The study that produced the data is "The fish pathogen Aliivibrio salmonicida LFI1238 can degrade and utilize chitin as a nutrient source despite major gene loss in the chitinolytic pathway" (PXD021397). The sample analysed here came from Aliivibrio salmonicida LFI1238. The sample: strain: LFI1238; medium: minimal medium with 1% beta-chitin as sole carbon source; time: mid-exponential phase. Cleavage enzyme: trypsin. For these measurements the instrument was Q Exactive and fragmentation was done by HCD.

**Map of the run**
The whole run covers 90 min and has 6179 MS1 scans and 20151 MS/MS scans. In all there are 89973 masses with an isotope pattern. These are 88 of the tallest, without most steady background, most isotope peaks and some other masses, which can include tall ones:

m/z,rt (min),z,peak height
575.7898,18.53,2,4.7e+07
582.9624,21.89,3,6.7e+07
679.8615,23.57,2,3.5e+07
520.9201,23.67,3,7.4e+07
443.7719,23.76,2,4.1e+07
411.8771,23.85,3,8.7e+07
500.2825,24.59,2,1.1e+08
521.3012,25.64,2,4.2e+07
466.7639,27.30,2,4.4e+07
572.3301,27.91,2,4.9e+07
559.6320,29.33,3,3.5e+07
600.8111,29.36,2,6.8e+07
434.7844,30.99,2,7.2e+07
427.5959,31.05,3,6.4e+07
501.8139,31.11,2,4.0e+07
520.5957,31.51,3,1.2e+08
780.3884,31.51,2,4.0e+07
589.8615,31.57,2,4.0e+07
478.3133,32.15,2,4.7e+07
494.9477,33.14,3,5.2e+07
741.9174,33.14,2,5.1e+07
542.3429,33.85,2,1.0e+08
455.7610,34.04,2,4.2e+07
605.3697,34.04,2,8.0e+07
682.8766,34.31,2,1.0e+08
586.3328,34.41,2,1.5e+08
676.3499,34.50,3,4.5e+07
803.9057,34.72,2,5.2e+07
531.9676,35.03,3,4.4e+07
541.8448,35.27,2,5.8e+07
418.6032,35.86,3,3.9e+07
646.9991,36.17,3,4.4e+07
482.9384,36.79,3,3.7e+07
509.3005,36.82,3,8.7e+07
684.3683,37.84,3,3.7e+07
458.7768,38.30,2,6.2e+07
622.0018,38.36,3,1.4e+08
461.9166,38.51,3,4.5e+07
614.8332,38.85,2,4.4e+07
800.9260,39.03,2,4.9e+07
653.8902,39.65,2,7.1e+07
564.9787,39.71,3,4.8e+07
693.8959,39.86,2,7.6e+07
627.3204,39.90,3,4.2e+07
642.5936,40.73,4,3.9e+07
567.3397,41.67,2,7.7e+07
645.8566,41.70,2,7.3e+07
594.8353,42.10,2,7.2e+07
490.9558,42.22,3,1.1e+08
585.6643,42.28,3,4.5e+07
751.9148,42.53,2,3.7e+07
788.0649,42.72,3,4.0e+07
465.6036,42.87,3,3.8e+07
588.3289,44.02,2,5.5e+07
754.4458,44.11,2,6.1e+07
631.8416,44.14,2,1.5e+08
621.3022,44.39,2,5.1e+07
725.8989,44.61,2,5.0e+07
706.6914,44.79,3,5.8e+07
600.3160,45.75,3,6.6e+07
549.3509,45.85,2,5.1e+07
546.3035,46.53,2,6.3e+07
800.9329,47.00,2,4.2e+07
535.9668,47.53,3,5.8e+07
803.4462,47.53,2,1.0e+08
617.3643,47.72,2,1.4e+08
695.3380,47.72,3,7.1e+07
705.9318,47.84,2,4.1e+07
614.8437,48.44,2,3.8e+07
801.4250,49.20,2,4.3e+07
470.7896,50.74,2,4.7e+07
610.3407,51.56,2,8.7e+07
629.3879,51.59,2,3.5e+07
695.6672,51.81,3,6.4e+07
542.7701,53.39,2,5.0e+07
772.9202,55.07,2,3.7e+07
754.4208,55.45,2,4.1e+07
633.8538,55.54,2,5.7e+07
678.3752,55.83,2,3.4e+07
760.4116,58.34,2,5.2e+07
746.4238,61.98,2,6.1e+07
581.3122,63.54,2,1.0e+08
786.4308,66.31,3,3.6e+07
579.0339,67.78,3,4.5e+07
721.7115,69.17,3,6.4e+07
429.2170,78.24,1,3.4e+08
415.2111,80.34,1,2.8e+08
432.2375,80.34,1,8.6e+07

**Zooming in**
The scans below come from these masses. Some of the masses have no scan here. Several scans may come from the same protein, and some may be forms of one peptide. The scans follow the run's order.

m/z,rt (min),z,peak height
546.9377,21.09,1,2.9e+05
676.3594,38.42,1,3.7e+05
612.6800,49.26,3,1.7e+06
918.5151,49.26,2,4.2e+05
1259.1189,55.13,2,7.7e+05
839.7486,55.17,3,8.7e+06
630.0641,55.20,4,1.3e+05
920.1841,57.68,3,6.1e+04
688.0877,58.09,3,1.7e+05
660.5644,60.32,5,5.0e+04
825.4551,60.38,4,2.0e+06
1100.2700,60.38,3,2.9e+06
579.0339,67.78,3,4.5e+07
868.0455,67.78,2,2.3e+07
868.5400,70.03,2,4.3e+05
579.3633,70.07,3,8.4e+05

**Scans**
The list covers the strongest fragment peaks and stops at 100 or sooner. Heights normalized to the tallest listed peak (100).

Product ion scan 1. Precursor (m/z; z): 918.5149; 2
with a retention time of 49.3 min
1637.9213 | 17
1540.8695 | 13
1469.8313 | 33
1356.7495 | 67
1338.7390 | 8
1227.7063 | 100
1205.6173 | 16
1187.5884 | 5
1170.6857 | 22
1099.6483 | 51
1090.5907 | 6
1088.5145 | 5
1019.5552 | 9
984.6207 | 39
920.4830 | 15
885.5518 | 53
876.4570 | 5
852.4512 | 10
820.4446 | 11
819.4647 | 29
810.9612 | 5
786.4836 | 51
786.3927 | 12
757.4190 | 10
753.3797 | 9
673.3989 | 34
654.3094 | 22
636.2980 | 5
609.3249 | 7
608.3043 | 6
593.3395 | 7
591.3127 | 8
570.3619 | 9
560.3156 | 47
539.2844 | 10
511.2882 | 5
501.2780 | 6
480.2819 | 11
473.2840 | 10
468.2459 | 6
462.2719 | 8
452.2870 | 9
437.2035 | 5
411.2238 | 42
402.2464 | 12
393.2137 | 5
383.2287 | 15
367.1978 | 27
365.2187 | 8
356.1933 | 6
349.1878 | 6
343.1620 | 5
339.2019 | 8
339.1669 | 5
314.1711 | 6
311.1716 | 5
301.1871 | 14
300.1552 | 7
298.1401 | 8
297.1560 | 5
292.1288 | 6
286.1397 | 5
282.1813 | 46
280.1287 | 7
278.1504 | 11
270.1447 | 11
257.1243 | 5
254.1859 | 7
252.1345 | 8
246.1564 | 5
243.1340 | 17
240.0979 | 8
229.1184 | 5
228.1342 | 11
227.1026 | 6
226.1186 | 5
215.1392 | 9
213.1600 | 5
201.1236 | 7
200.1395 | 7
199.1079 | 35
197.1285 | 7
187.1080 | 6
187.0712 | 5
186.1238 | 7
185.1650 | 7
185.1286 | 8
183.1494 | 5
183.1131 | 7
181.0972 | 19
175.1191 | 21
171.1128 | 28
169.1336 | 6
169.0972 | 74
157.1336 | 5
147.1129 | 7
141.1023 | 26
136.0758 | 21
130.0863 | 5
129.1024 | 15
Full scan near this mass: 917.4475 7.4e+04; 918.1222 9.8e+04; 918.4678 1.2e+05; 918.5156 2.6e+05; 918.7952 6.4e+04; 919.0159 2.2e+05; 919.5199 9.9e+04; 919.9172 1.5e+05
Peptide call: PTPALEGADVVLISAGVAR
Confidence: almost certain
From: Malate dehydrogenase (mdh, B6EL39)
Peak assignments: 141.1023 -> PA-CO internal | 157.1336 -> AL-CO internal | 169.0972 -> PA internal | 171.1128 -> a2 | 175.1191 -> y1 | 181.0972 -> b2-H2O | 183.1131 -> IS-H2O internal | 185.1286 -> AL internal | 185.1650 -> VL-CO internal | 187.0712 -> EG internal | 199.1079 -> b2 | 201.1236 -> IS internal | 213.1600 -> VL internal | 215.1392 -> LE-CO internal | 228.1342 -> AGV internal | 243.1340 -> LE internal | 246.1564 -> y2 | 252.1345 -> TPA-H2O internal | 270.1447 -> TPA internal | 278.1504 -> b3-H2O | 282.1813 -> PAL internal | 286.1397 -> ADV internal | 300.1552 -> LEG internal | 314.1711 -> ALE internal | 339.2019 -> a4 | 343.1620 -> GADV internal | 349.1878 -> b4-H2O | 367.1978 -> b4 | 383.2287 -> TPAL internal | 402.2464 -> y4 | 411.2238 -> PALE internal | 452.2870 -> a5 | 462.2719 -> b5-H2O | 468.2459 -> PALEG internal | 473.2840 -> y5 | 480.2819 -> b5 | 539.2844 -> PALEGA internal | 560.3156 -> y6 | 591.3127 -> b6-H2O | 609.3249 -> b6 | 673.3989 -> y7 | 786.4836 -> y8 | 819.4647 -> y17²⁺ | 885.5518 -> y9 | 984.6207 -> y10 | 1099.6483 -> y11 | 1170.6857 -> y12 | 1227.7063 -> y13 | 1338.7390 -> y14-H2O | 1356.7495 -> y14 | 1469.8313 -> y15 | 1540.8695 -> y16 | 1637.9213 -> y17

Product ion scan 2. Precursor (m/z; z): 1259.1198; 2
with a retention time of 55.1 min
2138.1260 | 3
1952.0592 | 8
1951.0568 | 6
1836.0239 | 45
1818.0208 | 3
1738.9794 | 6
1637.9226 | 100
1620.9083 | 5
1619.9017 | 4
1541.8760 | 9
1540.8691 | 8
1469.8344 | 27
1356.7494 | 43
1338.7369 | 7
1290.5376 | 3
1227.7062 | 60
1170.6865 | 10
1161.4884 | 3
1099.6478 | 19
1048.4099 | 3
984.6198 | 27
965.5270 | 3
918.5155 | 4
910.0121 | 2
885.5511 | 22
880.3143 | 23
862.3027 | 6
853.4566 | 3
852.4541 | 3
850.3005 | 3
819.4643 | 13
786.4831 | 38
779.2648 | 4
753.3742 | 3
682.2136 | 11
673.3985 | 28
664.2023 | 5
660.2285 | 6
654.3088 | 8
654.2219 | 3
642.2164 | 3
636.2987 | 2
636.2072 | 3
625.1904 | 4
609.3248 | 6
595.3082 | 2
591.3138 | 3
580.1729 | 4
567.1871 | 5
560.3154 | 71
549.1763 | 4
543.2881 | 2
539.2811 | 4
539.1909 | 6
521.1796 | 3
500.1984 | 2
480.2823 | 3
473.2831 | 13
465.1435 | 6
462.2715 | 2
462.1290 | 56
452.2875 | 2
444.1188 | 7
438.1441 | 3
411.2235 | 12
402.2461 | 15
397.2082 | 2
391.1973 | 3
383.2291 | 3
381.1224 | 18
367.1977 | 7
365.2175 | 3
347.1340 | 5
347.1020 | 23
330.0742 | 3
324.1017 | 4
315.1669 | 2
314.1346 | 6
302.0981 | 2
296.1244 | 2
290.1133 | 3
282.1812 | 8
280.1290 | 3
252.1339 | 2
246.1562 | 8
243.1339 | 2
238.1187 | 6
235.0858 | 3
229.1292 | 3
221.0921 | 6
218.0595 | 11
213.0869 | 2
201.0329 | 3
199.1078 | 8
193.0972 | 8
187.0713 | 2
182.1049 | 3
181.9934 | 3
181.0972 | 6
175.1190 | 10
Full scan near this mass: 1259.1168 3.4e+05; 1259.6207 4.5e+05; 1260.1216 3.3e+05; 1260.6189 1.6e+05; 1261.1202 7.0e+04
Against scan 1, the neutral mass is about 681.21 Da heavier. Shared peaks include scan 1's y11, y12, y13, y14, y15, y16, y17 and y17²⁺. Moved by the same mass: scan 1's b2 to 880.3143 (b8 here), b4 to 1048.4099 (b10 here), b5 to 1161.4884 (b11 here), b6 to 1290.5376 (b12 here).
Peptide call: GYC(cam)GEDPTPALEGADVVLISAGVAR
Confidence: almost certain
From: Malate dehydrogenase (mdh, B6EL39)
Peak assignments: 175.1190 -> y1 | 181.0972 -> PT-H2O internal | 187.0713 -> GE internal | 193.0972 -> a2 | 199.1078 -> PT internal | 213.0869 -> DP internal | 218.0595 -> C(cam)G internal | 221.0921 -> b2 | 229.1292 -> y2-NH3 | 243.1339 -> LE internal | 246.1562 -> y2 | 282.1812 -> PAL internal | 296.1244 -> DPT-H2O internal | 302.0981 -> GED internal | 314.1346 -> DPT internal | 315.1669 -> SAGV internal | 324.1017 -> YC(cam) internal | 347.1020 -> C(cam)GE internal | 367.1977 -> PTPA internal | 381.1224 -> b3 | 383.2291 -> TPAL internal | 402.2461 -> y4 | 411.2235 -> PALE internal | 438.1441 -> b4 | 462.1290 -> C(cam)GED internal | 473.2831 -> y5 | 480.2823 -> PTPAL internal | 539.1909 -> a5 | 539.2811 -> PALEGA internal | 543.2881 -> y6-NH3 | 549.1763 -> b5-H2O | 560.3154 -> y6 | 567.1871 -> b5 | 609.3248 -> PTPALE internal | 654.2219 -> a6 | 664.2023 -> b6-H2O | 673.3985 -> y7 | 682.2136 -> b6 | 779.2648 -> b7 | 786.4831 -> y8 | 819.4643 -> y17²⁺ | 862.3027 -> b8-H2O | 880.3143 -> b8 | 885.5511 -> y9 | 918.5155 -> y19²⁺ | 984.6198 -> y10 | 1048.4099 -> b10 | 1099.6478 -> y11 | 1161.4884 -> b11 | 1170.6865 -> y12 | 1227.7062 -> y13 | 1290.5376 -> b12 | 1338.7369 -> y14-H2O | 1356.7494 -> y14 | 1469.8344 -> y15 | 1540.8691 -> y16 | 1541.8760 -> y16 iso1 | 1619.9017 -> y17-H2O | 1620.9083 -> y17-NH3 | 1637.9226 -> y17 | 1738.9794 -> y18 | 1818.0208 -> y19-H2O | 1836.0239 -> y19 | 1951.0568 -> y20 | 1952.0592 -> y20 iso1

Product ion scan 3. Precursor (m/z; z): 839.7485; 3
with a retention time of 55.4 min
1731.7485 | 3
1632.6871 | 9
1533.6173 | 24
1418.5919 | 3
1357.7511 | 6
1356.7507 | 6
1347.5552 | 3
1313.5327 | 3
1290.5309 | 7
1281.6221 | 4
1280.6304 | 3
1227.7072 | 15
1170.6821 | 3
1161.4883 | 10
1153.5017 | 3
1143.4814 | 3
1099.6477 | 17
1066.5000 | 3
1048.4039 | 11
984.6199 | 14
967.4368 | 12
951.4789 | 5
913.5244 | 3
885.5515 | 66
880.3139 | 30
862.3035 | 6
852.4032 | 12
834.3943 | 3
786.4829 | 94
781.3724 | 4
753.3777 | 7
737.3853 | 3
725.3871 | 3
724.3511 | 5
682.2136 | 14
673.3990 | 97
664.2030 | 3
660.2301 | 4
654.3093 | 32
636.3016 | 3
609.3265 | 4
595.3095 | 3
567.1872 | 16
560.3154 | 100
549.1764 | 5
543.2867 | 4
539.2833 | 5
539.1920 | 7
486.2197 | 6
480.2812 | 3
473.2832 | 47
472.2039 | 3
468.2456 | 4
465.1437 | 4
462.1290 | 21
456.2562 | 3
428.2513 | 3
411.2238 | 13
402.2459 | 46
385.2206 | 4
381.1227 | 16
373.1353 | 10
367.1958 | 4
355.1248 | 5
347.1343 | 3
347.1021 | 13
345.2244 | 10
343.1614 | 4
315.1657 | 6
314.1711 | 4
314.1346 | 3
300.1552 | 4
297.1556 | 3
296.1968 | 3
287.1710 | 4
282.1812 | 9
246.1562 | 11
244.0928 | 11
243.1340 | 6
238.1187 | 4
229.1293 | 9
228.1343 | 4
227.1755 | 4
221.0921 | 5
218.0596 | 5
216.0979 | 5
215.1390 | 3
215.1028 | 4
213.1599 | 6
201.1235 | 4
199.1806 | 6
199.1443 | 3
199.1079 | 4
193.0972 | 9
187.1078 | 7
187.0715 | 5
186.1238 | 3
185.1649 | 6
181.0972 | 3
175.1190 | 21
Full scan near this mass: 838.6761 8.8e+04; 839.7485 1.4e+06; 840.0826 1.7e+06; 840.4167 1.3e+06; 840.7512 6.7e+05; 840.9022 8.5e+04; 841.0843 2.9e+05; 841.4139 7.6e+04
Same neutral mass as scan 2, in a different charge state and at about the same time. Recurring here: scan 2's y7, y8, y9, y10, y11, y12, y13 and y14.
Peptide call: GYC(cam)GEDPTPALEGADVVLISAGVAR
Confidence: almost certain
From: Malate dehydrogenase (mdh, B6EL39)
Peak assignments: 175.1190 -> y1 | 181.0972 -> PT-H2O internal | 185.1649 -> VL-CO internal | 187.0715 -> GE internal | 187.1078 -> DV-CO internal | 193.0972 -> a2 | 199.1079 -> PT internal | 199.1443 -> VV internal | 199.1806 -> LI-CO internal | 201.1235 -> IS internal | 213.1599 -> VL internal | 215.1028 -> DV internal | 215.1390 -> LE-CO internal | 216.0979 -> SAG internal | 218.0596 -> C(cam)G internal | 221.0921 -> b2 | 227.1755 -> LI internal | 228.1343 -> AGV internal | 229.1293 -> y2-NH3 | 243.1340 -> LE internal | 244.0928 -> GAD internal | 246.1562 -> y2 | 282.1812 -> PAL internal | 300.1552 -> LEG internal | 314.1346 -> DPT internal | 314.1711 -> ALE internal | 315.1657 -> SAGV internal | 343.1614 -> GADV internal | 345.2244 -> y3 | 347.1021 -> C(cam)GE internal | 367.1958 -> PTPA internal | 373.1353 -> EGAD internal | 381.1227 -> b3 | 385.2206 -> y4-NH3 | 402.2459 -> y4 | 411.2238 -> PALE internal | 456.2562 -> y5-NH3 | 462.1290 -> C(cam)GED internal | 468.2456 -> PALEG internal | 473.2832 -> y5 | 480.2812 -> PTPAL internal | 539.1920 -> a5 | 539.2833 -> PALEGA internal | 543.2867 -> y6-NH3 | 549.1764 -> b5-H2O | 560.3154 -> y6 | 567.1872 -> b5 | 609.3265 -> PTPALE internal | 664.2030 -> b6-H2O | 673.3990 -> y7 | 682.2136 -> b6 | 786.4829 -> y8 | 862.3035 -> b8-H2O | 880.3139 -> b8 | 885.5515 -> y9 | 984.6199 -> y10 | 1048.4039 -> b10 | 1099.6477 -> y11 | 1143.4814 -> b11-H2O | 1161.4883 -> b11 | 1170.6821 -> y12 | 1227.7072 -> y13 | 1290.5309 -> b12 | 1347.5552 -> b13 | 1356.7507 -> y14 | 1357.7511 -> y14 iso1 | 1418.5919 -> b14 | 1533.6173 -> b15 | 1632.6871 -> b16 | 1731.7485 -> b17

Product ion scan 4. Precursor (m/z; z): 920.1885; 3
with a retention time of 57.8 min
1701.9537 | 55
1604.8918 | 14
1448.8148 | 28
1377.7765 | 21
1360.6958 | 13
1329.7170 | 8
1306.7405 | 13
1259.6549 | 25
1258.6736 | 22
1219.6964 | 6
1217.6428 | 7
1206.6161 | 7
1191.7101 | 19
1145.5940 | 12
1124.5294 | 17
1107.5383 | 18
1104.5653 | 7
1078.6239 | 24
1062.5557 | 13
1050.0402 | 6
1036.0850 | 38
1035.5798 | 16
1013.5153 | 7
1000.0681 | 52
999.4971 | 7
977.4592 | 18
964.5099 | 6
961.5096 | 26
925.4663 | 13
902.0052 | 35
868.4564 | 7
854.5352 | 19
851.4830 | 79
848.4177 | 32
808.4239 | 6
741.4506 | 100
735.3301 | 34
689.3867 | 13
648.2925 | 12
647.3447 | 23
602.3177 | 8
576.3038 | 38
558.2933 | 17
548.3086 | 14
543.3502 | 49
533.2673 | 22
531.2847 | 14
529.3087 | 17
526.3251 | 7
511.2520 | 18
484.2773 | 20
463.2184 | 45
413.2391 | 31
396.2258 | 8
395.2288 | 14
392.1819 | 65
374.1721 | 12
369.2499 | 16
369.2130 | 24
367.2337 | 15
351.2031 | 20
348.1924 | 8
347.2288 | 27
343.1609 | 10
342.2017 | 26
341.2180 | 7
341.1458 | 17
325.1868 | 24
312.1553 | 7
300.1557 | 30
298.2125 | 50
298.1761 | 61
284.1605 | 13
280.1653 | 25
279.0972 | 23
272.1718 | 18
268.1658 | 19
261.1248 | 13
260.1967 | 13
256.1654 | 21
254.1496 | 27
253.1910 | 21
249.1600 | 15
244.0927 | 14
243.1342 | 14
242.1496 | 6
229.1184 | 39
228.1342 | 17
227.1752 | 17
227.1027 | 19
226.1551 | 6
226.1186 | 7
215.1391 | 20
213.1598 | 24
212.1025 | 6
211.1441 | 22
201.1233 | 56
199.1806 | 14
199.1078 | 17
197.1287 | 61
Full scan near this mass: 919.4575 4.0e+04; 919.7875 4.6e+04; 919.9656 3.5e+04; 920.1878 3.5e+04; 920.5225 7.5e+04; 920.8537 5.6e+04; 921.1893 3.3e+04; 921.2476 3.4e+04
Peptide call: LALYDIAPVTPGVAADLSHIPTPVSIK
Confidence: almost certain
From: Malate dehydrogenase (mdh, B6EL39)
Peak assignments: 215.1391 -> y4-NH3²⁺ | 228.1342 -> GVA internal | 242.1496 -> VAA internal | 254.1496 -> PGV internal | 260.1967 -> y2 | 268.1658 -> APV internal | 280.1653 -> PVT-H2O internal | 284.1605 -> PVS internal | 298.1761 -> PVT internal | 298.2125 -> b3 | 300.1557 -> DIA internal | 325.1868 -> PGVA internal | 347.2288 -> y3 | 348.1924 -> ALY internal | 369.2130 -> APVT internal | 392.1819 -> LYD internal | 395.2288 -> PVTP internal | 396.2258 -> PGVAA internal | 463.2184 -> ALYD internal | 511.2520 -> PGVAAD internal | 526.3251 -> y5-NH3 | 543.3502 -> y5 | 548.3086 -> a5 | 558.2933 -> b5-H2O | 576.3038 -> b5 | 689.3867 -> b6 | 741.4506 -> y7 | 851.4830 -> y17²⁺ | 854.5352 -> y8 | 902.0052 -> y18²⁺ | 1000.0681 -> y20²⁺ | 1035.5798 -> y21²⁺ | 1036.0850 -> y21²⁺ iso1 | 1078.6239 -> y10 | 1191.7101 -> y11 | 1306.7405 -> y12 | 1377.7765 -> y13 | 1448.8148 -> y14 | 1604.8918 -> y16 | 1701.9537 -> y17

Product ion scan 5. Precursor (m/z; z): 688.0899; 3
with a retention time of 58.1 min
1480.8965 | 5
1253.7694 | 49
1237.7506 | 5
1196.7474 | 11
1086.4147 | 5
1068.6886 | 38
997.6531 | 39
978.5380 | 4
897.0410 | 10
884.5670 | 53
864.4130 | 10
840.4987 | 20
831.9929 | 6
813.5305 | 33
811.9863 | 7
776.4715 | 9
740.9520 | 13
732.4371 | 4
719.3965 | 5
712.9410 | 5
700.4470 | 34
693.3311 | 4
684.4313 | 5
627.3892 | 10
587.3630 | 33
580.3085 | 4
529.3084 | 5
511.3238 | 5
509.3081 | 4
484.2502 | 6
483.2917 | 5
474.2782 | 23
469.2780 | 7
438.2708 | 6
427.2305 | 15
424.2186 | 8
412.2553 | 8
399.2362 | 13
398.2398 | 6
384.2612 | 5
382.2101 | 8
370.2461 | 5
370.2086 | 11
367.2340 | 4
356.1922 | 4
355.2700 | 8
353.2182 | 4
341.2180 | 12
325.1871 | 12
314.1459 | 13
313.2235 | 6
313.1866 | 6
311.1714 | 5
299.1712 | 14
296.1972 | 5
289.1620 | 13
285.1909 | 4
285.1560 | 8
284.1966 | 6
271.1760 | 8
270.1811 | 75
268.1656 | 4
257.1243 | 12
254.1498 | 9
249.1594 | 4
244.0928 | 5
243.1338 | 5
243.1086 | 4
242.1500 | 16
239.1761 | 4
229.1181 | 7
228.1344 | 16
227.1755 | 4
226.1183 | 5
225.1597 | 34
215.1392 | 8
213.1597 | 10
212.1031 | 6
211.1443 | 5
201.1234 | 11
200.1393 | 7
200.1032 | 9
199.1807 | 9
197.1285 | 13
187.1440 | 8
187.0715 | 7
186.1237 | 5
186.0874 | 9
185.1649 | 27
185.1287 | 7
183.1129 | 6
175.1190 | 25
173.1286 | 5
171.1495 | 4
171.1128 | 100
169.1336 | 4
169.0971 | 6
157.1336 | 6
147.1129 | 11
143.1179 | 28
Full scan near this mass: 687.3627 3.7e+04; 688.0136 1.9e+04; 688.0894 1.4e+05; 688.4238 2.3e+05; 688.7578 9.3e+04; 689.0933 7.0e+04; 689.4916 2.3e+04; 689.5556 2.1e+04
Peptide call: VAVIGAAGGIGQALALLLK(cam)NR
Confidence: highly likely
From: Malate dehydrogenase (mdh, B6EL39)
Peak assignments: 143.1179 -> a2 | 157.1336 -> AL-CO internal | 171.1128 -> b2 | 175.1190 -> y1 | 185.1287 -> AL internal | 185.1649 -> VI-CO internal | 186.0874 -> GQ internal | 199.1807 -> LL-CO internal | 200.1032 -> QA internal | 213.1597 -> VI internal | 227.1755 -> LL internal | 228.1344 -> GGI internal | 242.1500 -> IGA internal | 257.1243 -> GQA internal | 270.1811 -> b3 | 284.1966 -> AVI internal | 285.1560 -> GGIG internal | 289.1620 -> y2 | 299.1712 -> IGQ internal | 313.1866 -> QAL internal | 341.2180 -> AVIG internal | 356.1922 -> GIGQ internal | 370.2086 -> IGQA internal | 474.2782 -> y3 | 511.3238 -> b6 | 587.3630 -> y4 | 627.3892 -> y11²⁺ | 700.4470 -> y5 | 732.4371 -> y14-NH3²⁺ | 740.9520 -> y14²⁺ | 776.4715 -> y15²⁺ | 811.9863 -> y16²⁺ | 813.5305 -> y6 | 831.9929 -> y17-NH3²⁺ | 840.4987 -> y17²⁺ | 884.5670 -> y7 | 897.0410 -> y18²⁺ | 997.6531 -> y8 | 1068.6886 -> y9 | 1196.7474 -> y10 | 1253.7694 -> y11 | 1480.8965 -> y14

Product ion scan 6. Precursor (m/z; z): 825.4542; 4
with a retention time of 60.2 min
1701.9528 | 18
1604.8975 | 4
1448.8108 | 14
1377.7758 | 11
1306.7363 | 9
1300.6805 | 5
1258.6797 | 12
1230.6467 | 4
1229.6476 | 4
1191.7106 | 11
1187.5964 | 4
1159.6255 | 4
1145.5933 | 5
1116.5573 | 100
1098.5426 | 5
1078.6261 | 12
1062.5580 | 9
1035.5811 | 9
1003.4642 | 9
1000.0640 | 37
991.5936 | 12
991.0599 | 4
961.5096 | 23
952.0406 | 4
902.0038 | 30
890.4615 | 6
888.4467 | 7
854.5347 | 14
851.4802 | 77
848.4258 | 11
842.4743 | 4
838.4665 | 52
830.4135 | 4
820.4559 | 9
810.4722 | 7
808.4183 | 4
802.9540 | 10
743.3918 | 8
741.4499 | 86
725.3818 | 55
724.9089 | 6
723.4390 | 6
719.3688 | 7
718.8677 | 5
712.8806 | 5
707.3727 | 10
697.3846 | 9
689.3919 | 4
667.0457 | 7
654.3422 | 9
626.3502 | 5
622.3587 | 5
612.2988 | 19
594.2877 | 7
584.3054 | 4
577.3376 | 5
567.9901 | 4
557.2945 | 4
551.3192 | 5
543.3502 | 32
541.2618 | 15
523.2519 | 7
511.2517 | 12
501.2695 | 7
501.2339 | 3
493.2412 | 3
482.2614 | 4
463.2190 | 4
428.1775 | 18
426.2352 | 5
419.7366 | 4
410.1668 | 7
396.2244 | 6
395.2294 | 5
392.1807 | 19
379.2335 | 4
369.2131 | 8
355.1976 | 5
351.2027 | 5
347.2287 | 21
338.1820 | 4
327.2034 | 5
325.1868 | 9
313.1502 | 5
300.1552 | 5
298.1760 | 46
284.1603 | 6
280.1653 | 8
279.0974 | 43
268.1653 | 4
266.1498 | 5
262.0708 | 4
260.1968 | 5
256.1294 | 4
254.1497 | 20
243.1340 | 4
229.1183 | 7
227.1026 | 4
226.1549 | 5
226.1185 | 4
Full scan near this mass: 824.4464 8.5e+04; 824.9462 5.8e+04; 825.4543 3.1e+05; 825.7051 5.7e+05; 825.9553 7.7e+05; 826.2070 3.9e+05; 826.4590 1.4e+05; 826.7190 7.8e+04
Compared with scan 4, the neutral mass is about 540.24 Da heavier. The peaks in common include that scan's y13, y14, y16, y17, y17²⁺, y18²⁺, y20²⁺ and y21²⁺. Shifted by that mass: scan 4's b3 to 838.4665 (b9 here), b5 to 1116.5573 (b11 here), b6 to 1229.6476 (b12 here).
Peptide call: LPAGSDLALYDIAPVTPGVAADLSHIPTPVSIK
Confidence: almost certain
From: Malate dehydrogenase (mdh, B6EL39)
Peak assignments: 226.1185 -> PAG internal | 229.1183 -> DL internal | 254.1497 -> PGV internal | 256.1294 -> TPG internal | 260.1968 -> y2 | 266.1498 -> PVS-H2O internal | 268.1653 -> APV internal | 279.0974 -> YD internal | 280.1653 -> PVT-H2O internal | 284.1603 -> PVS internal | 298.1760 -> PVT internal | 300.1552 -> DLA internal | 313.1502 -> PAGS internal | 325.1868 -> PGVA internal | 338.1820 -> LSH internal | 347.2287 -> y3 | 355.1976 -> VTPG internal | 369.2131 -> APVT internal | 392.1807 -> LYD internal | 395.2294 -> PVTP internal | 396.2244 -> PGVAA internal | 426.2352 -> b5 | 428.1775 -> PAGSD internal | 463.2190 -> ALYD internal | 482.2614 -> PTPVS internal | 511.2517 -> PGVAAD internal | 523.2519 -> b6-H2O | 541.2618 -> b6 | 543.3502 -> y5 | 551.3192 -> PVTPGV internal | 567.9901 -> y17³⁺ | 626.3502 -> a7 | 654.3422 -> b7 | 667.0457 -> y20³⁺ | 689.3919 -> y13²⁺ | 697.3846 -> a8 | 707.3727 -> b8-H2O | 723.4390 -> y7-H2O | 724.9089 -> y14²⁺ | 725.3818 -> b8 | 741.4499 -> y7 | 802.9540 -> y16²⁺ | 810.4722 -> a9 | 820.4559 -> b9-H2O | 838.4665 -> b9 | 842.4743 -> y17-H2O²⁺ | 851.4802 -> y17²⁺ | 854.5347 -> y8 | 902.0038 -> y18²⁺ | 991.0599 -> y20-H2O²⁺ | 991.5936 -> y9 | 1000.0640 -> y20²⁺ | 1035.5811 -> y21²⁺ | 1078.6261 -> y10 | 1098.5426 -> b11-H2O | 1116.5573 -> b11 | 1191.7106 -> y11 | 1229.6476 -> b12 | 1230.6467 -> b12 iso1 | 1300.6805 -> b13 | 1306.7363 -> y12 | 1377.7758 -> y13 | 1448.8108 -> y14 | 1604.8975 -> y16 | 1701.9528 -> y17

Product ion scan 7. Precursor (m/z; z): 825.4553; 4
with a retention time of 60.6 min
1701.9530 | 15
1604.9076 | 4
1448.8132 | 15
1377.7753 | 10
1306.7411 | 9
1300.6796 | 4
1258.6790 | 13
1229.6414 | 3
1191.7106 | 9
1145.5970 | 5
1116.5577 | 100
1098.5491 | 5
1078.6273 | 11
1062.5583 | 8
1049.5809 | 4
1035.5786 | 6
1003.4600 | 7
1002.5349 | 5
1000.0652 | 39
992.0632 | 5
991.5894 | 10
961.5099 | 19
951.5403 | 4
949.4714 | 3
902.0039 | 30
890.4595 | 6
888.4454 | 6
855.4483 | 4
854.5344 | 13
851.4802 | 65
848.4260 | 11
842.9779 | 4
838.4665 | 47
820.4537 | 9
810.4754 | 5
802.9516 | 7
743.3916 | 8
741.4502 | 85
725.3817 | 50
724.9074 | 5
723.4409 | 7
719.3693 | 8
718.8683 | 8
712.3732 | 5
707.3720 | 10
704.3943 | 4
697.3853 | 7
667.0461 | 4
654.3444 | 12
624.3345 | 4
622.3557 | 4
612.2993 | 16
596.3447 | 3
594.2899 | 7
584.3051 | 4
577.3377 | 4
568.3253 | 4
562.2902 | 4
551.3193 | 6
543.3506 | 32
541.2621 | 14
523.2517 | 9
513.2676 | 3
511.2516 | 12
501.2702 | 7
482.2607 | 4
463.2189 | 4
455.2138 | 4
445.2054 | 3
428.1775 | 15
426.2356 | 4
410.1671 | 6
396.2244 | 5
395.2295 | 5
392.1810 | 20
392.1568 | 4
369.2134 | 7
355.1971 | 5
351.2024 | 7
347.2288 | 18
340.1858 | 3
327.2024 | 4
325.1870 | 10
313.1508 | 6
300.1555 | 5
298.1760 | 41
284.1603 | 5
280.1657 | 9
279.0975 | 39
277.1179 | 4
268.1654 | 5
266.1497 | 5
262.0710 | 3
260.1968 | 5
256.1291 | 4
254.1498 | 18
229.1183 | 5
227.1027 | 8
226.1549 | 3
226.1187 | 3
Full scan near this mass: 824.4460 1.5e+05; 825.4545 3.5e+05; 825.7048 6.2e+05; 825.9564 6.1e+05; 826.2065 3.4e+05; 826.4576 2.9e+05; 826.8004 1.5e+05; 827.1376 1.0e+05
Same precursor as scan 6 and at about the same time. Shared peaks include scan 6's y16, y16²⁺, y17, y17²⁺, y18²⁺, y20²⁺, y20³⁺ and y21²⁺.
Peptide call: LPAGSDLALYDIAPVTPGVAADLSHIPTPVSIK
Confidence: almost certain
From: Malate dehydrogenase (mdh, B6EL39)
Peak assignments: 226.1187 -> PAG internal | 229.1183 -> DL internal | 254.1498 -> PGV internal | 256.1291 -> TPG internal | 260.1968 -> y2 | 266.1497 -> PVS-H2O internal | 268.1654 -> APV internal | 279.0975 -> YD internal | 280.1657 -> PVT-H2O internal | 284.1603 -> PVS internal | 298.1760 -> PVT internal | 300.1555 -> DLA internal | 313.1508 -> PAGS internal | 325.1870 -> PGVA internal | 347.2288 -> y3 | 355.1971 -> VTPG internal | 369.2134 -> APVT internal | 392.1810 -> LYD internal | 395.2295 -> PVTP internal | 396.2244 -> PGVAA internal | 426.2356 -> b5 | 428.1775 -> PAGSD internal | 463.2189 -> ALYD internal | 482.2607 -> PTPVS internal | 511.2516 -> PGVAAD internal | 513.2676 -> a6 | 523.2517 -> b6-H2O | 541.2621 -> b6 | 543.3506 -> y5 | 551.3193 -> PVTPGV internal | 654.3444 -> b7 | 667.0461 -> y20³⁺ | 697.3853 -> a8 | 707.3720 -> b8-H2O | 723.4409 -> y7-H2O | 724.9074 -> y14²⁺ | 725.3817 -> b8 | 741.4502 -> y7 | 802.9516 -> y16²⁺ | 810.4754 -> a9 | 820.4537 -> b9-H2O | 838.4665 -> b9 | 851.4802 -> y17²⁺ | 854.5344 -> y8 | 902.0039 -> y18²⁺ | 951.5403 -> y19²⁺ | 991.5894 -> y9 | 1000.0652 -> y20²⁺ | 1035.5786 -> y21²⁺ | 1078.6273 -> y10 | 1098.5491 -> b11-H2O | 1116.5577 -> b11 | 1191.7106 -> y11 | 1229.6414 -> b12 | 1300.6796 -> b13 | 1306.7411 -> y12 | 1377.7753 -> y13 | 1448.8132 -> y14 | 1604.9076 -> y16 | 1701.9530 -> y17

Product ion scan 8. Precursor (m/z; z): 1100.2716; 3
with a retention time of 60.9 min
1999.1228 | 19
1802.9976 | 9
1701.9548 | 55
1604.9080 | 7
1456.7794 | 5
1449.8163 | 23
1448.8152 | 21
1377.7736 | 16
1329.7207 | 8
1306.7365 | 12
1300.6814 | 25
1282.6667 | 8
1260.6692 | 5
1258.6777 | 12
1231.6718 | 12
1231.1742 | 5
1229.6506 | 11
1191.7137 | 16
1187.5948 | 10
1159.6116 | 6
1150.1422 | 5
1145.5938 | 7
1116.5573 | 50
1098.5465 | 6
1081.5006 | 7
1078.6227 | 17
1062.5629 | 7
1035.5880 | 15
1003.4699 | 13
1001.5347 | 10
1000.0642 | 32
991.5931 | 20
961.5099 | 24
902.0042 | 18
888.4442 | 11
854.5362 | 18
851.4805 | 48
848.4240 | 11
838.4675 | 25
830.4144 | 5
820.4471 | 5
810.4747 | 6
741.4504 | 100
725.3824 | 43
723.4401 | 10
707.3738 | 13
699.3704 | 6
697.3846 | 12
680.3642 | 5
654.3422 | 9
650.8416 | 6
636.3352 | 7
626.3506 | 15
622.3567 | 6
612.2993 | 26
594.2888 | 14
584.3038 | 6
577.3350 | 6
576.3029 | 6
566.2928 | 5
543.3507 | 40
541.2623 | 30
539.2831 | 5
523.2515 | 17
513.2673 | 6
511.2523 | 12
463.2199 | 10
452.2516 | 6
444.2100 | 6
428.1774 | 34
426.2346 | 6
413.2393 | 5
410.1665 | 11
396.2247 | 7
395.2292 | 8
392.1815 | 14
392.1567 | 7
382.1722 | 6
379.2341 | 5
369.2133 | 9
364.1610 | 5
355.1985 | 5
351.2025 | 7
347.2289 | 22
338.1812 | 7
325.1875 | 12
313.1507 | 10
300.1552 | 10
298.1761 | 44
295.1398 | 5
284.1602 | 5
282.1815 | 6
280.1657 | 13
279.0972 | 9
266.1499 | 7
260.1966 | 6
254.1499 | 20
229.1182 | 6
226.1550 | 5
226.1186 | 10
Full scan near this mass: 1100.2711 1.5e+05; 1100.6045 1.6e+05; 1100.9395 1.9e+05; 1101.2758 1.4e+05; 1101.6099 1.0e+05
The same neutral mass as scan 7, at another charge and at about the same time. The peaks in common include that scan's y13, y14, y16, y17, y17²⁺, y18²⁺, y20²⁺ and y21²⁺.
Peptide call: LPAGSDLALYDIAPVTPGVAADLSHIPTPVSIK
Confidence: almost certain
From: Malate dehydrogenase (mdh, B6EL39)
Peak assignments: 226.1186 -> PAG internal | 229.1182 -> DL internal | 254.1499 -> PGV internal | 260.1966 -> y2 | 266.1499 -> PVS-H2O internal | 279.0972 -> YD internal | 280.1657 -> PVT-H2O internal | 282.1815 -> b3 | 284.1602 -> PVS internal | 298.1761 -> PVT internal | 300.1552 -> DLA internal | 313.1507 -> PAGS internal | 325.1875 -> PGVA internal | 338.1812 -> LSH internal | 347.2289 -> y3 | 355.1985 -> VTPG internal | 369.2133 -> APVT internal | 392.1815 -> LYD internal | 395.2292 -> PVTP internal | 396.2247 -> PGVAA internal | 413.2393 -> DLAL internal | 426.2346 -> b5 | 428.1774 -> PAGSD internal | 452.2516 -> PVTPG internal | 463.2199 -> ALYD internal | 511.2523 -> PGVAAD internal | 513.2673 -> a6 | 523.2515 -> b6-H2O | 541.2623 -> b6 | 543.3507 -> y5 | 626.3506 -> a7 | 636.3352 -> b7-H2O | 654.3422 -> b7 | 697.3846 -> a8 | 707.3738 -> b8-H2O | 723.4401 -> y7-H2O | 725.3824 -> b8 | 741.4504 -> y7 | 810.4747 -> a9 | 838.4675 -> b9 | 851.4805 -> y17²⁺ | 854.5362 -> y8 | 902.0042 -> y18²⁺ | 991.5931 -> y9 | 1000.0642 -> y20²⁺ | 1001.5347 -> b10 | 1035.5880 -> y21²⁺ | 1078.6227 -> y10 | 1098.5465 -> b11-H2O | 1116.5573 -> b11 | 1191.7137 -> y11 | 1229.6506 -> b12 | 1231.1742 -> y24²⁺ | 1231.6718 -> y24²⁺ iso1 | 1282.6667 -> b13-H2O | 1300.6814 -> b13 | 1306.7365 -> y12 | 1377.7736 -> y13 | 1448.8152 -> y14 | 1449.8163 -> y14 iso1 | 1604.9080 -> y16 | 1701.9548 -> y17 | 1802.9976 -> y18 | 1999.1228 -> y20

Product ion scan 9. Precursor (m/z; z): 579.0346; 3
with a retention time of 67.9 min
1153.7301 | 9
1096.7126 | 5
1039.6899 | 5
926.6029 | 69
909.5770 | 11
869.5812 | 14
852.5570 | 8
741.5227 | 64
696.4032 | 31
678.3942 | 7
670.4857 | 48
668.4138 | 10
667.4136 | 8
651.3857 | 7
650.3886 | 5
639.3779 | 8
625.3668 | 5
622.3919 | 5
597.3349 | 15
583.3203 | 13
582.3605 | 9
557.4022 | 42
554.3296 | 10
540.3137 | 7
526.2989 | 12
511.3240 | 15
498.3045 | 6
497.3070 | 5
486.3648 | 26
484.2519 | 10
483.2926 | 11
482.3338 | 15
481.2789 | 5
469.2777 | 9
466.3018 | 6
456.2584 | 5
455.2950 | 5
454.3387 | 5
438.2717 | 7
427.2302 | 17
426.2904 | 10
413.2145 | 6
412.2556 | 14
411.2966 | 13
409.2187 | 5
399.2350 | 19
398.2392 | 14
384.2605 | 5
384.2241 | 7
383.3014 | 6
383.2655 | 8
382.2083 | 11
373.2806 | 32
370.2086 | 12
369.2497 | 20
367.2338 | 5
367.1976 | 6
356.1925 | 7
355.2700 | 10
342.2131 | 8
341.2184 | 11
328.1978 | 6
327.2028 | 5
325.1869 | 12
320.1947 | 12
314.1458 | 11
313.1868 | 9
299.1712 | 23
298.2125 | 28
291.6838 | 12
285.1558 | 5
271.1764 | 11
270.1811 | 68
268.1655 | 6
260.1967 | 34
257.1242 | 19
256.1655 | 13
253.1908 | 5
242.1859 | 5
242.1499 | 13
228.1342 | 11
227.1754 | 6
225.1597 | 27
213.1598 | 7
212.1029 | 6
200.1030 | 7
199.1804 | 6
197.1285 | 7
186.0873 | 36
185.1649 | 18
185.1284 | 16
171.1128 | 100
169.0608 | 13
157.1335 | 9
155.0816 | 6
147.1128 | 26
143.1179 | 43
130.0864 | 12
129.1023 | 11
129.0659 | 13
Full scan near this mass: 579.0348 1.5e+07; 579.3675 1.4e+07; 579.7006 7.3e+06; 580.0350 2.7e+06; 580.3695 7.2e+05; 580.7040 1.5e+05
Compared with scan 5, this peptide measures about 327.17 Da lighter. Shared peaks include that scan's b2, b3 and b6. Shifted by that mass: scan 5's y3 to 147.1128 (y1 here), y4 to 260.1967 (y2 here), y5 to 373.2806 (y3 here), y6 to 486.3648 (y4 here), y7 to 557.4022 (y5 here).
Peptide call: VAVIGAAGGIGQALALLLK
Confidence: almost certain
From: Malate dehydrogenase (mdh, B6EL39)
Peak assignments: 129.0659 -> GA internal | 129.1023 -> y1-H2O | 130.0864 -> y1-NH3 | 143.1179 -> a2 | 147.1128 -> y1 | 157.1335 -> AL-CO internal | 171.1128 -> b2 | 185.1284 -> AL internal | 185.1649 -> VI-CO internal | 186.0873 -> GQ internal | 199.1804 -> LL-CO internal | 200.1030 -> QA internal | 213.1598 -> VI internal | 227.1754 -> LL internal | 228.1342 -> GGI internal | 242.1499 -> IGA internal | 242.1859 -> a3 | 256.1655 -> ALA internal | 257.1242 -> GQA internal | 260.1967 -> y2 | 270.1811 -> b3 | 285.1558 -> GGIG internal | 298.2125 -> LAL internal | 299.1712 -> IGQ internal | 313.1868 -> QAL internal | 341.2184 -> AVIG internal | 355.2700 -> y3-H2O | 356.1925 -> GIGQ internal | 369.2497 -> ALAL internal | 370.2086 -> IGQA internal | 373.2806 -> y3 | 383.2655 -> b4 | 384.2241 -> QALA internal | 411.2966 -> LALL internal | 455.2950 -> y9-NH3²⁺ | 486.3648 -> y4 | 511.3240 -> b6 | 557.4022 -> y5 | 582.3605 -> b7 | 639.3779 -> b8 | 670.4857 -> y6 | 678.3942 -> b9-H2O | 696.4032 -> b9 | 741.5227 -> y7 | 852.5570 -> y8-NH3 | 869.5812 -> y8 | 909.5770 -> y9-NH3 | 926.6029 -> y9 | 1039.6899 -> y10 | 1096.7126 -> y11 | 1153.7301 -> y12

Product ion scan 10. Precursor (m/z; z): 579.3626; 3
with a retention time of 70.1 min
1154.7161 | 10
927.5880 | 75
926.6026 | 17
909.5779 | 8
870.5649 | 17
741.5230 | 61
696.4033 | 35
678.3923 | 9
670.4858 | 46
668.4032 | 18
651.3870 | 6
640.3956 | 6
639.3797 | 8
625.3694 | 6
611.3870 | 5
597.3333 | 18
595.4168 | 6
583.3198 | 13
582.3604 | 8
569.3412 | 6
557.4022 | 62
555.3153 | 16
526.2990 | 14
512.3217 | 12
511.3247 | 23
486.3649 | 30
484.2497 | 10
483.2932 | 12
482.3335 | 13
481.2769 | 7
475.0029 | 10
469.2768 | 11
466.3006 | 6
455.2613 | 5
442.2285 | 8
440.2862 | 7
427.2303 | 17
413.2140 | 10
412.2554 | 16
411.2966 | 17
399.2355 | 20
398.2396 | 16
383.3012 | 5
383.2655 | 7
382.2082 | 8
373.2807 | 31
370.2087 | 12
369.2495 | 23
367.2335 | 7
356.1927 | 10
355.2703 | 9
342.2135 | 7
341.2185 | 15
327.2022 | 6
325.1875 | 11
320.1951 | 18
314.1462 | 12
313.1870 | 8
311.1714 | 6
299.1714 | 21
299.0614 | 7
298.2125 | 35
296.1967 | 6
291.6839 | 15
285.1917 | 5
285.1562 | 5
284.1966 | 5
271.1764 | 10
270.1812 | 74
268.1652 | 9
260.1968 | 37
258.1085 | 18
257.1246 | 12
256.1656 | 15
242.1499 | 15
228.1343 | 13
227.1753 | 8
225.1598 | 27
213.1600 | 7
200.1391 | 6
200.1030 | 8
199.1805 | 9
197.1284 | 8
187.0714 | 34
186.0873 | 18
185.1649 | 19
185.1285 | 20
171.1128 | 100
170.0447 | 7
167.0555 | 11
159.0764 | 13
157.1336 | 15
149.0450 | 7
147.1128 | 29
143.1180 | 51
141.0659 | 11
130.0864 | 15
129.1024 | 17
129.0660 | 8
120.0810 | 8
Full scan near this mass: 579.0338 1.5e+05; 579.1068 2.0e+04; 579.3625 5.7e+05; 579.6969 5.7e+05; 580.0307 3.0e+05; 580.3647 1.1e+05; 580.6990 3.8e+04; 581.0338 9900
Compared with scan 9, the neutral mass is about 0.98 Da heavier. Shared peaks include that scan's b9, y1, y2, y3, y4, y5, y6 and y7. Moved by the same mass: scan 9's y8 to 870.5649, y9 to 927.5880, y12 to 1154.7161.
Peptide call: VAVIGAAGGIGQ(deam)ALALLLK
Confidence: almost certain
From: Malate dehydrogenase (mdh, B6EL39)
Peak assignments: 129.0660 -> GA internal | 129.1024 -> y1-H2O | 130.0864 -> y1-NH3 | 143.1180 -> a2 | 147.1128 -> y1 | 157.1336 -> AL-CO internal | 159.0764 -> GQ(deam)-CO internal | 171.1128 -> b2 | 185.1285 -> AL internal | 185.1649 -> VI-CO internal | 186.0873 -> AGG internal | 187.0714 -> GQ(deam) internal | 199.1805 -> LL-CO internal | 200.1030 -> GAA internal | 213.1600 -> VI internal | 227.1753 -> LL internal | 228.1343 -> GGI internal | 242.1499 -> IGA internal | 256.1656 -> ALA internal | 257.1246 -> GAAG internal | 258.1085 -> GQ(deam)A internal | 260.1968 -> y2 | 270.1812 -> b3 | 284.1966 -> AVI internal | 285.1562 -> GGIG internal | 298.2125 -> LAL internal | 299.1714 -> AGGI internal | 313.1870 -> IGAA internal | 341.2185 -> AVIG internal | 355.2703 -> y3-H2O | 369.2495 -> ALAL internal | 373.2807 -> y3 | 383.2655 -> b4 | 411.2966 -> LALL internal | 440.2862 -> b5 | 486.3649 -> y4 | 511.3247 -> b6 | 512.3217 -> y10-NH3²⁺ | 557.4022 -> y5 | 582.3604 -> b7 | 611.3870 -> a8 | 639.3797 -> b8 | 670.4858 -> y6 | 678.3923 -> b9-H2O | 696.4033 -> b9 | 741.5230 -> y7 | 870.5649 -> y8 | 927.5880 -> y9 | 1154.7161 -> y12

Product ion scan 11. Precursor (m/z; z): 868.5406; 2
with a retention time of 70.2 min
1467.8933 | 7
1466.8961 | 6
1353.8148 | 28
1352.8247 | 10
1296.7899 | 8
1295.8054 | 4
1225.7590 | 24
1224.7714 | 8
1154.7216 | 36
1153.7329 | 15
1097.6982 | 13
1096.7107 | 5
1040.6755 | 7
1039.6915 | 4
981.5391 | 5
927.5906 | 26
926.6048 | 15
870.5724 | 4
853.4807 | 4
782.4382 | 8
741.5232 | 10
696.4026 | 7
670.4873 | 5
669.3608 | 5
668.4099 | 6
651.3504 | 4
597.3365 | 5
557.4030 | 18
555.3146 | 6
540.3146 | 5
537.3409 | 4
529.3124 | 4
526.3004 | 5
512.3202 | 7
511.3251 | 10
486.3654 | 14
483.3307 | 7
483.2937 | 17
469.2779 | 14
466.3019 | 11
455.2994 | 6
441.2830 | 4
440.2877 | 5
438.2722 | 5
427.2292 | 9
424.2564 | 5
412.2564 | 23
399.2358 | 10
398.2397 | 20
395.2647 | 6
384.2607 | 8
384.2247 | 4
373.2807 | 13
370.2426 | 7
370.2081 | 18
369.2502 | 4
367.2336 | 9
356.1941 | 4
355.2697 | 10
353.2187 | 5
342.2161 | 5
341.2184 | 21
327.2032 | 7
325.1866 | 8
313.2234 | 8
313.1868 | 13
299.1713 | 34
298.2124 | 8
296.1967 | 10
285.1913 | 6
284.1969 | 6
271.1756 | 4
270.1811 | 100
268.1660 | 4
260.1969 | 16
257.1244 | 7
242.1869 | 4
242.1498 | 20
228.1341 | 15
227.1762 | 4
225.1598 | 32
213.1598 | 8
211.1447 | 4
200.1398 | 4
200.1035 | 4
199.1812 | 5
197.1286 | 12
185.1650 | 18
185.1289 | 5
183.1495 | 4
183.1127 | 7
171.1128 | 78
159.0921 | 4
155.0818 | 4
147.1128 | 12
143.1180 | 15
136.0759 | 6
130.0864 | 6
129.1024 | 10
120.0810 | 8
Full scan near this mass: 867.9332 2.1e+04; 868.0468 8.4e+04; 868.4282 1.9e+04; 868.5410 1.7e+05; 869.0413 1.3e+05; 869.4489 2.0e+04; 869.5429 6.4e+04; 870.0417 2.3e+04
The same neutral mass as scan 10, at another charge and at about the same time. The peaks in common include that scan's y3, y4, y5, y6, y7, y8, y9 and y12.
Peptide call: VAVIGAAGGIGQ(deam)ALALLLK
Confidence: almost certain
From: Malate dehydrogenase (mdh, B6EL39)
Peak assignments: 129.1024 -> y1-H2O | 130.0864 -> y1-NH3 | 143.1180 -> a2 | 147.1128 -> y1 | 171.1128 -> b2 | 185.1289 -> AL internal | 185.1650 -> VI-CO internal | 199.1812 -> LL-CO internal | 200.1035 -> GAA internal | 213.1598 -> VI internal | 227.1762 -> LL internal | 228.1341 -> GGI internal | 242.1498 -> IGA internal | 242.1869 -> a3 | 257.1244 -> GAAG internal | 260.1969 -> y2 | 270.1811 -> b3 | 284.1969 -> AVI internal | 298.2124 -> LAL internal | 299.1713 -> AGGI internal | 313.1868 -> IGAA internal | 341.2184 -> AVIG internal | 355.2697 -> y3-H2O | 369.2502 -> ALAL internal | 373.2807 -> y3 | 440.2877 -> b5 | 483.3307 -> a6 | 486.3654 -> y4 | 511.3251 -> b6 | 557.4030 -> y5 | 668.4099 -> a9 | 670.4873 -> y6 | 696.4026 -> b9 | 741.5232 -> y7 | 870.5724 -> y8 | 927.5906 -> y9 | 1040.6755 -> y10 | 1097.6982 -> y11 | 1154.7216 -> y12 | 1225.7590 -> y13 | 1296.7899 -> y14 | 1353.8148 -> y15 | 1466.8961 -> y16 | 1467.8933 -> y16 iso1

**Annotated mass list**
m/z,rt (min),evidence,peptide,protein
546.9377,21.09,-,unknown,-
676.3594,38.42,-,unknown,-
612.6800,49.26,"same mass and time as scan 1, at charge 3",PTPALEGADVVLISAGVAR,mdh
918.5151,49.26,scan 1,PTPALEGADVVLISAGVAR,mdh
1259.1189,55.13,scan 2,GYC(cam)GEDPTPALEGADVVLISAGVAR,mdh
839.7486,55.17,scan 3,GYC(cam)GEDPTPALEGADVVLISAGVAR,mdh
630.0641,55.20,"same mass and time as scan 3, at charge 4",GYC(cam)GEDPTPALEGADVVLISAGVAR,mdh
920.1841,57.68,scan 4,LALYDIAPVTPGVAADLSHIPTPVSIK,mdh
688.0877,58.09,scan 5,VAVIGAAGGIGQALALLLK(cam)NR,mdh
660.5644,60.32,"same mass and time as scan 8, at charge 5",LPAGSDLALYDIAPVTPGVAADLSHIPTPVSIK,mdh
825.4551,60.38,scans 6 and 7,LPAGSDLALYDIAPVTPGVAADLSHIPTPVSIK,mdh
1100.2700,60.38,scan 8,LPAGSDLALYDIAPVTPGVAADLSHIPTPVSIK,mdh
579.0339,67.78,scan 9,VAVIGAAGGIGQALALLLK,mdh
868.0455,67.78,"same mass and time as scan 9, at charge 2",VAVIGAAGGIGQALALLLK,mdh
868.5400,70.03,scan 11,VAVIGAAGGIGQ(deam)ALALLLK,mdh
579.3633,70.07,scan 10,VAVIGAAGGIGQ(deam)ALALLLK,mdh

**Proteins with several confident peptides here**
- Scans 1, 2, 3, 4, 5, 6, 7, 8, 9, 10 and 11: 6 peptides of Malate dehydrogenase (mdh, B6EL39). These scans cover residues 3-81 of its 311 residues.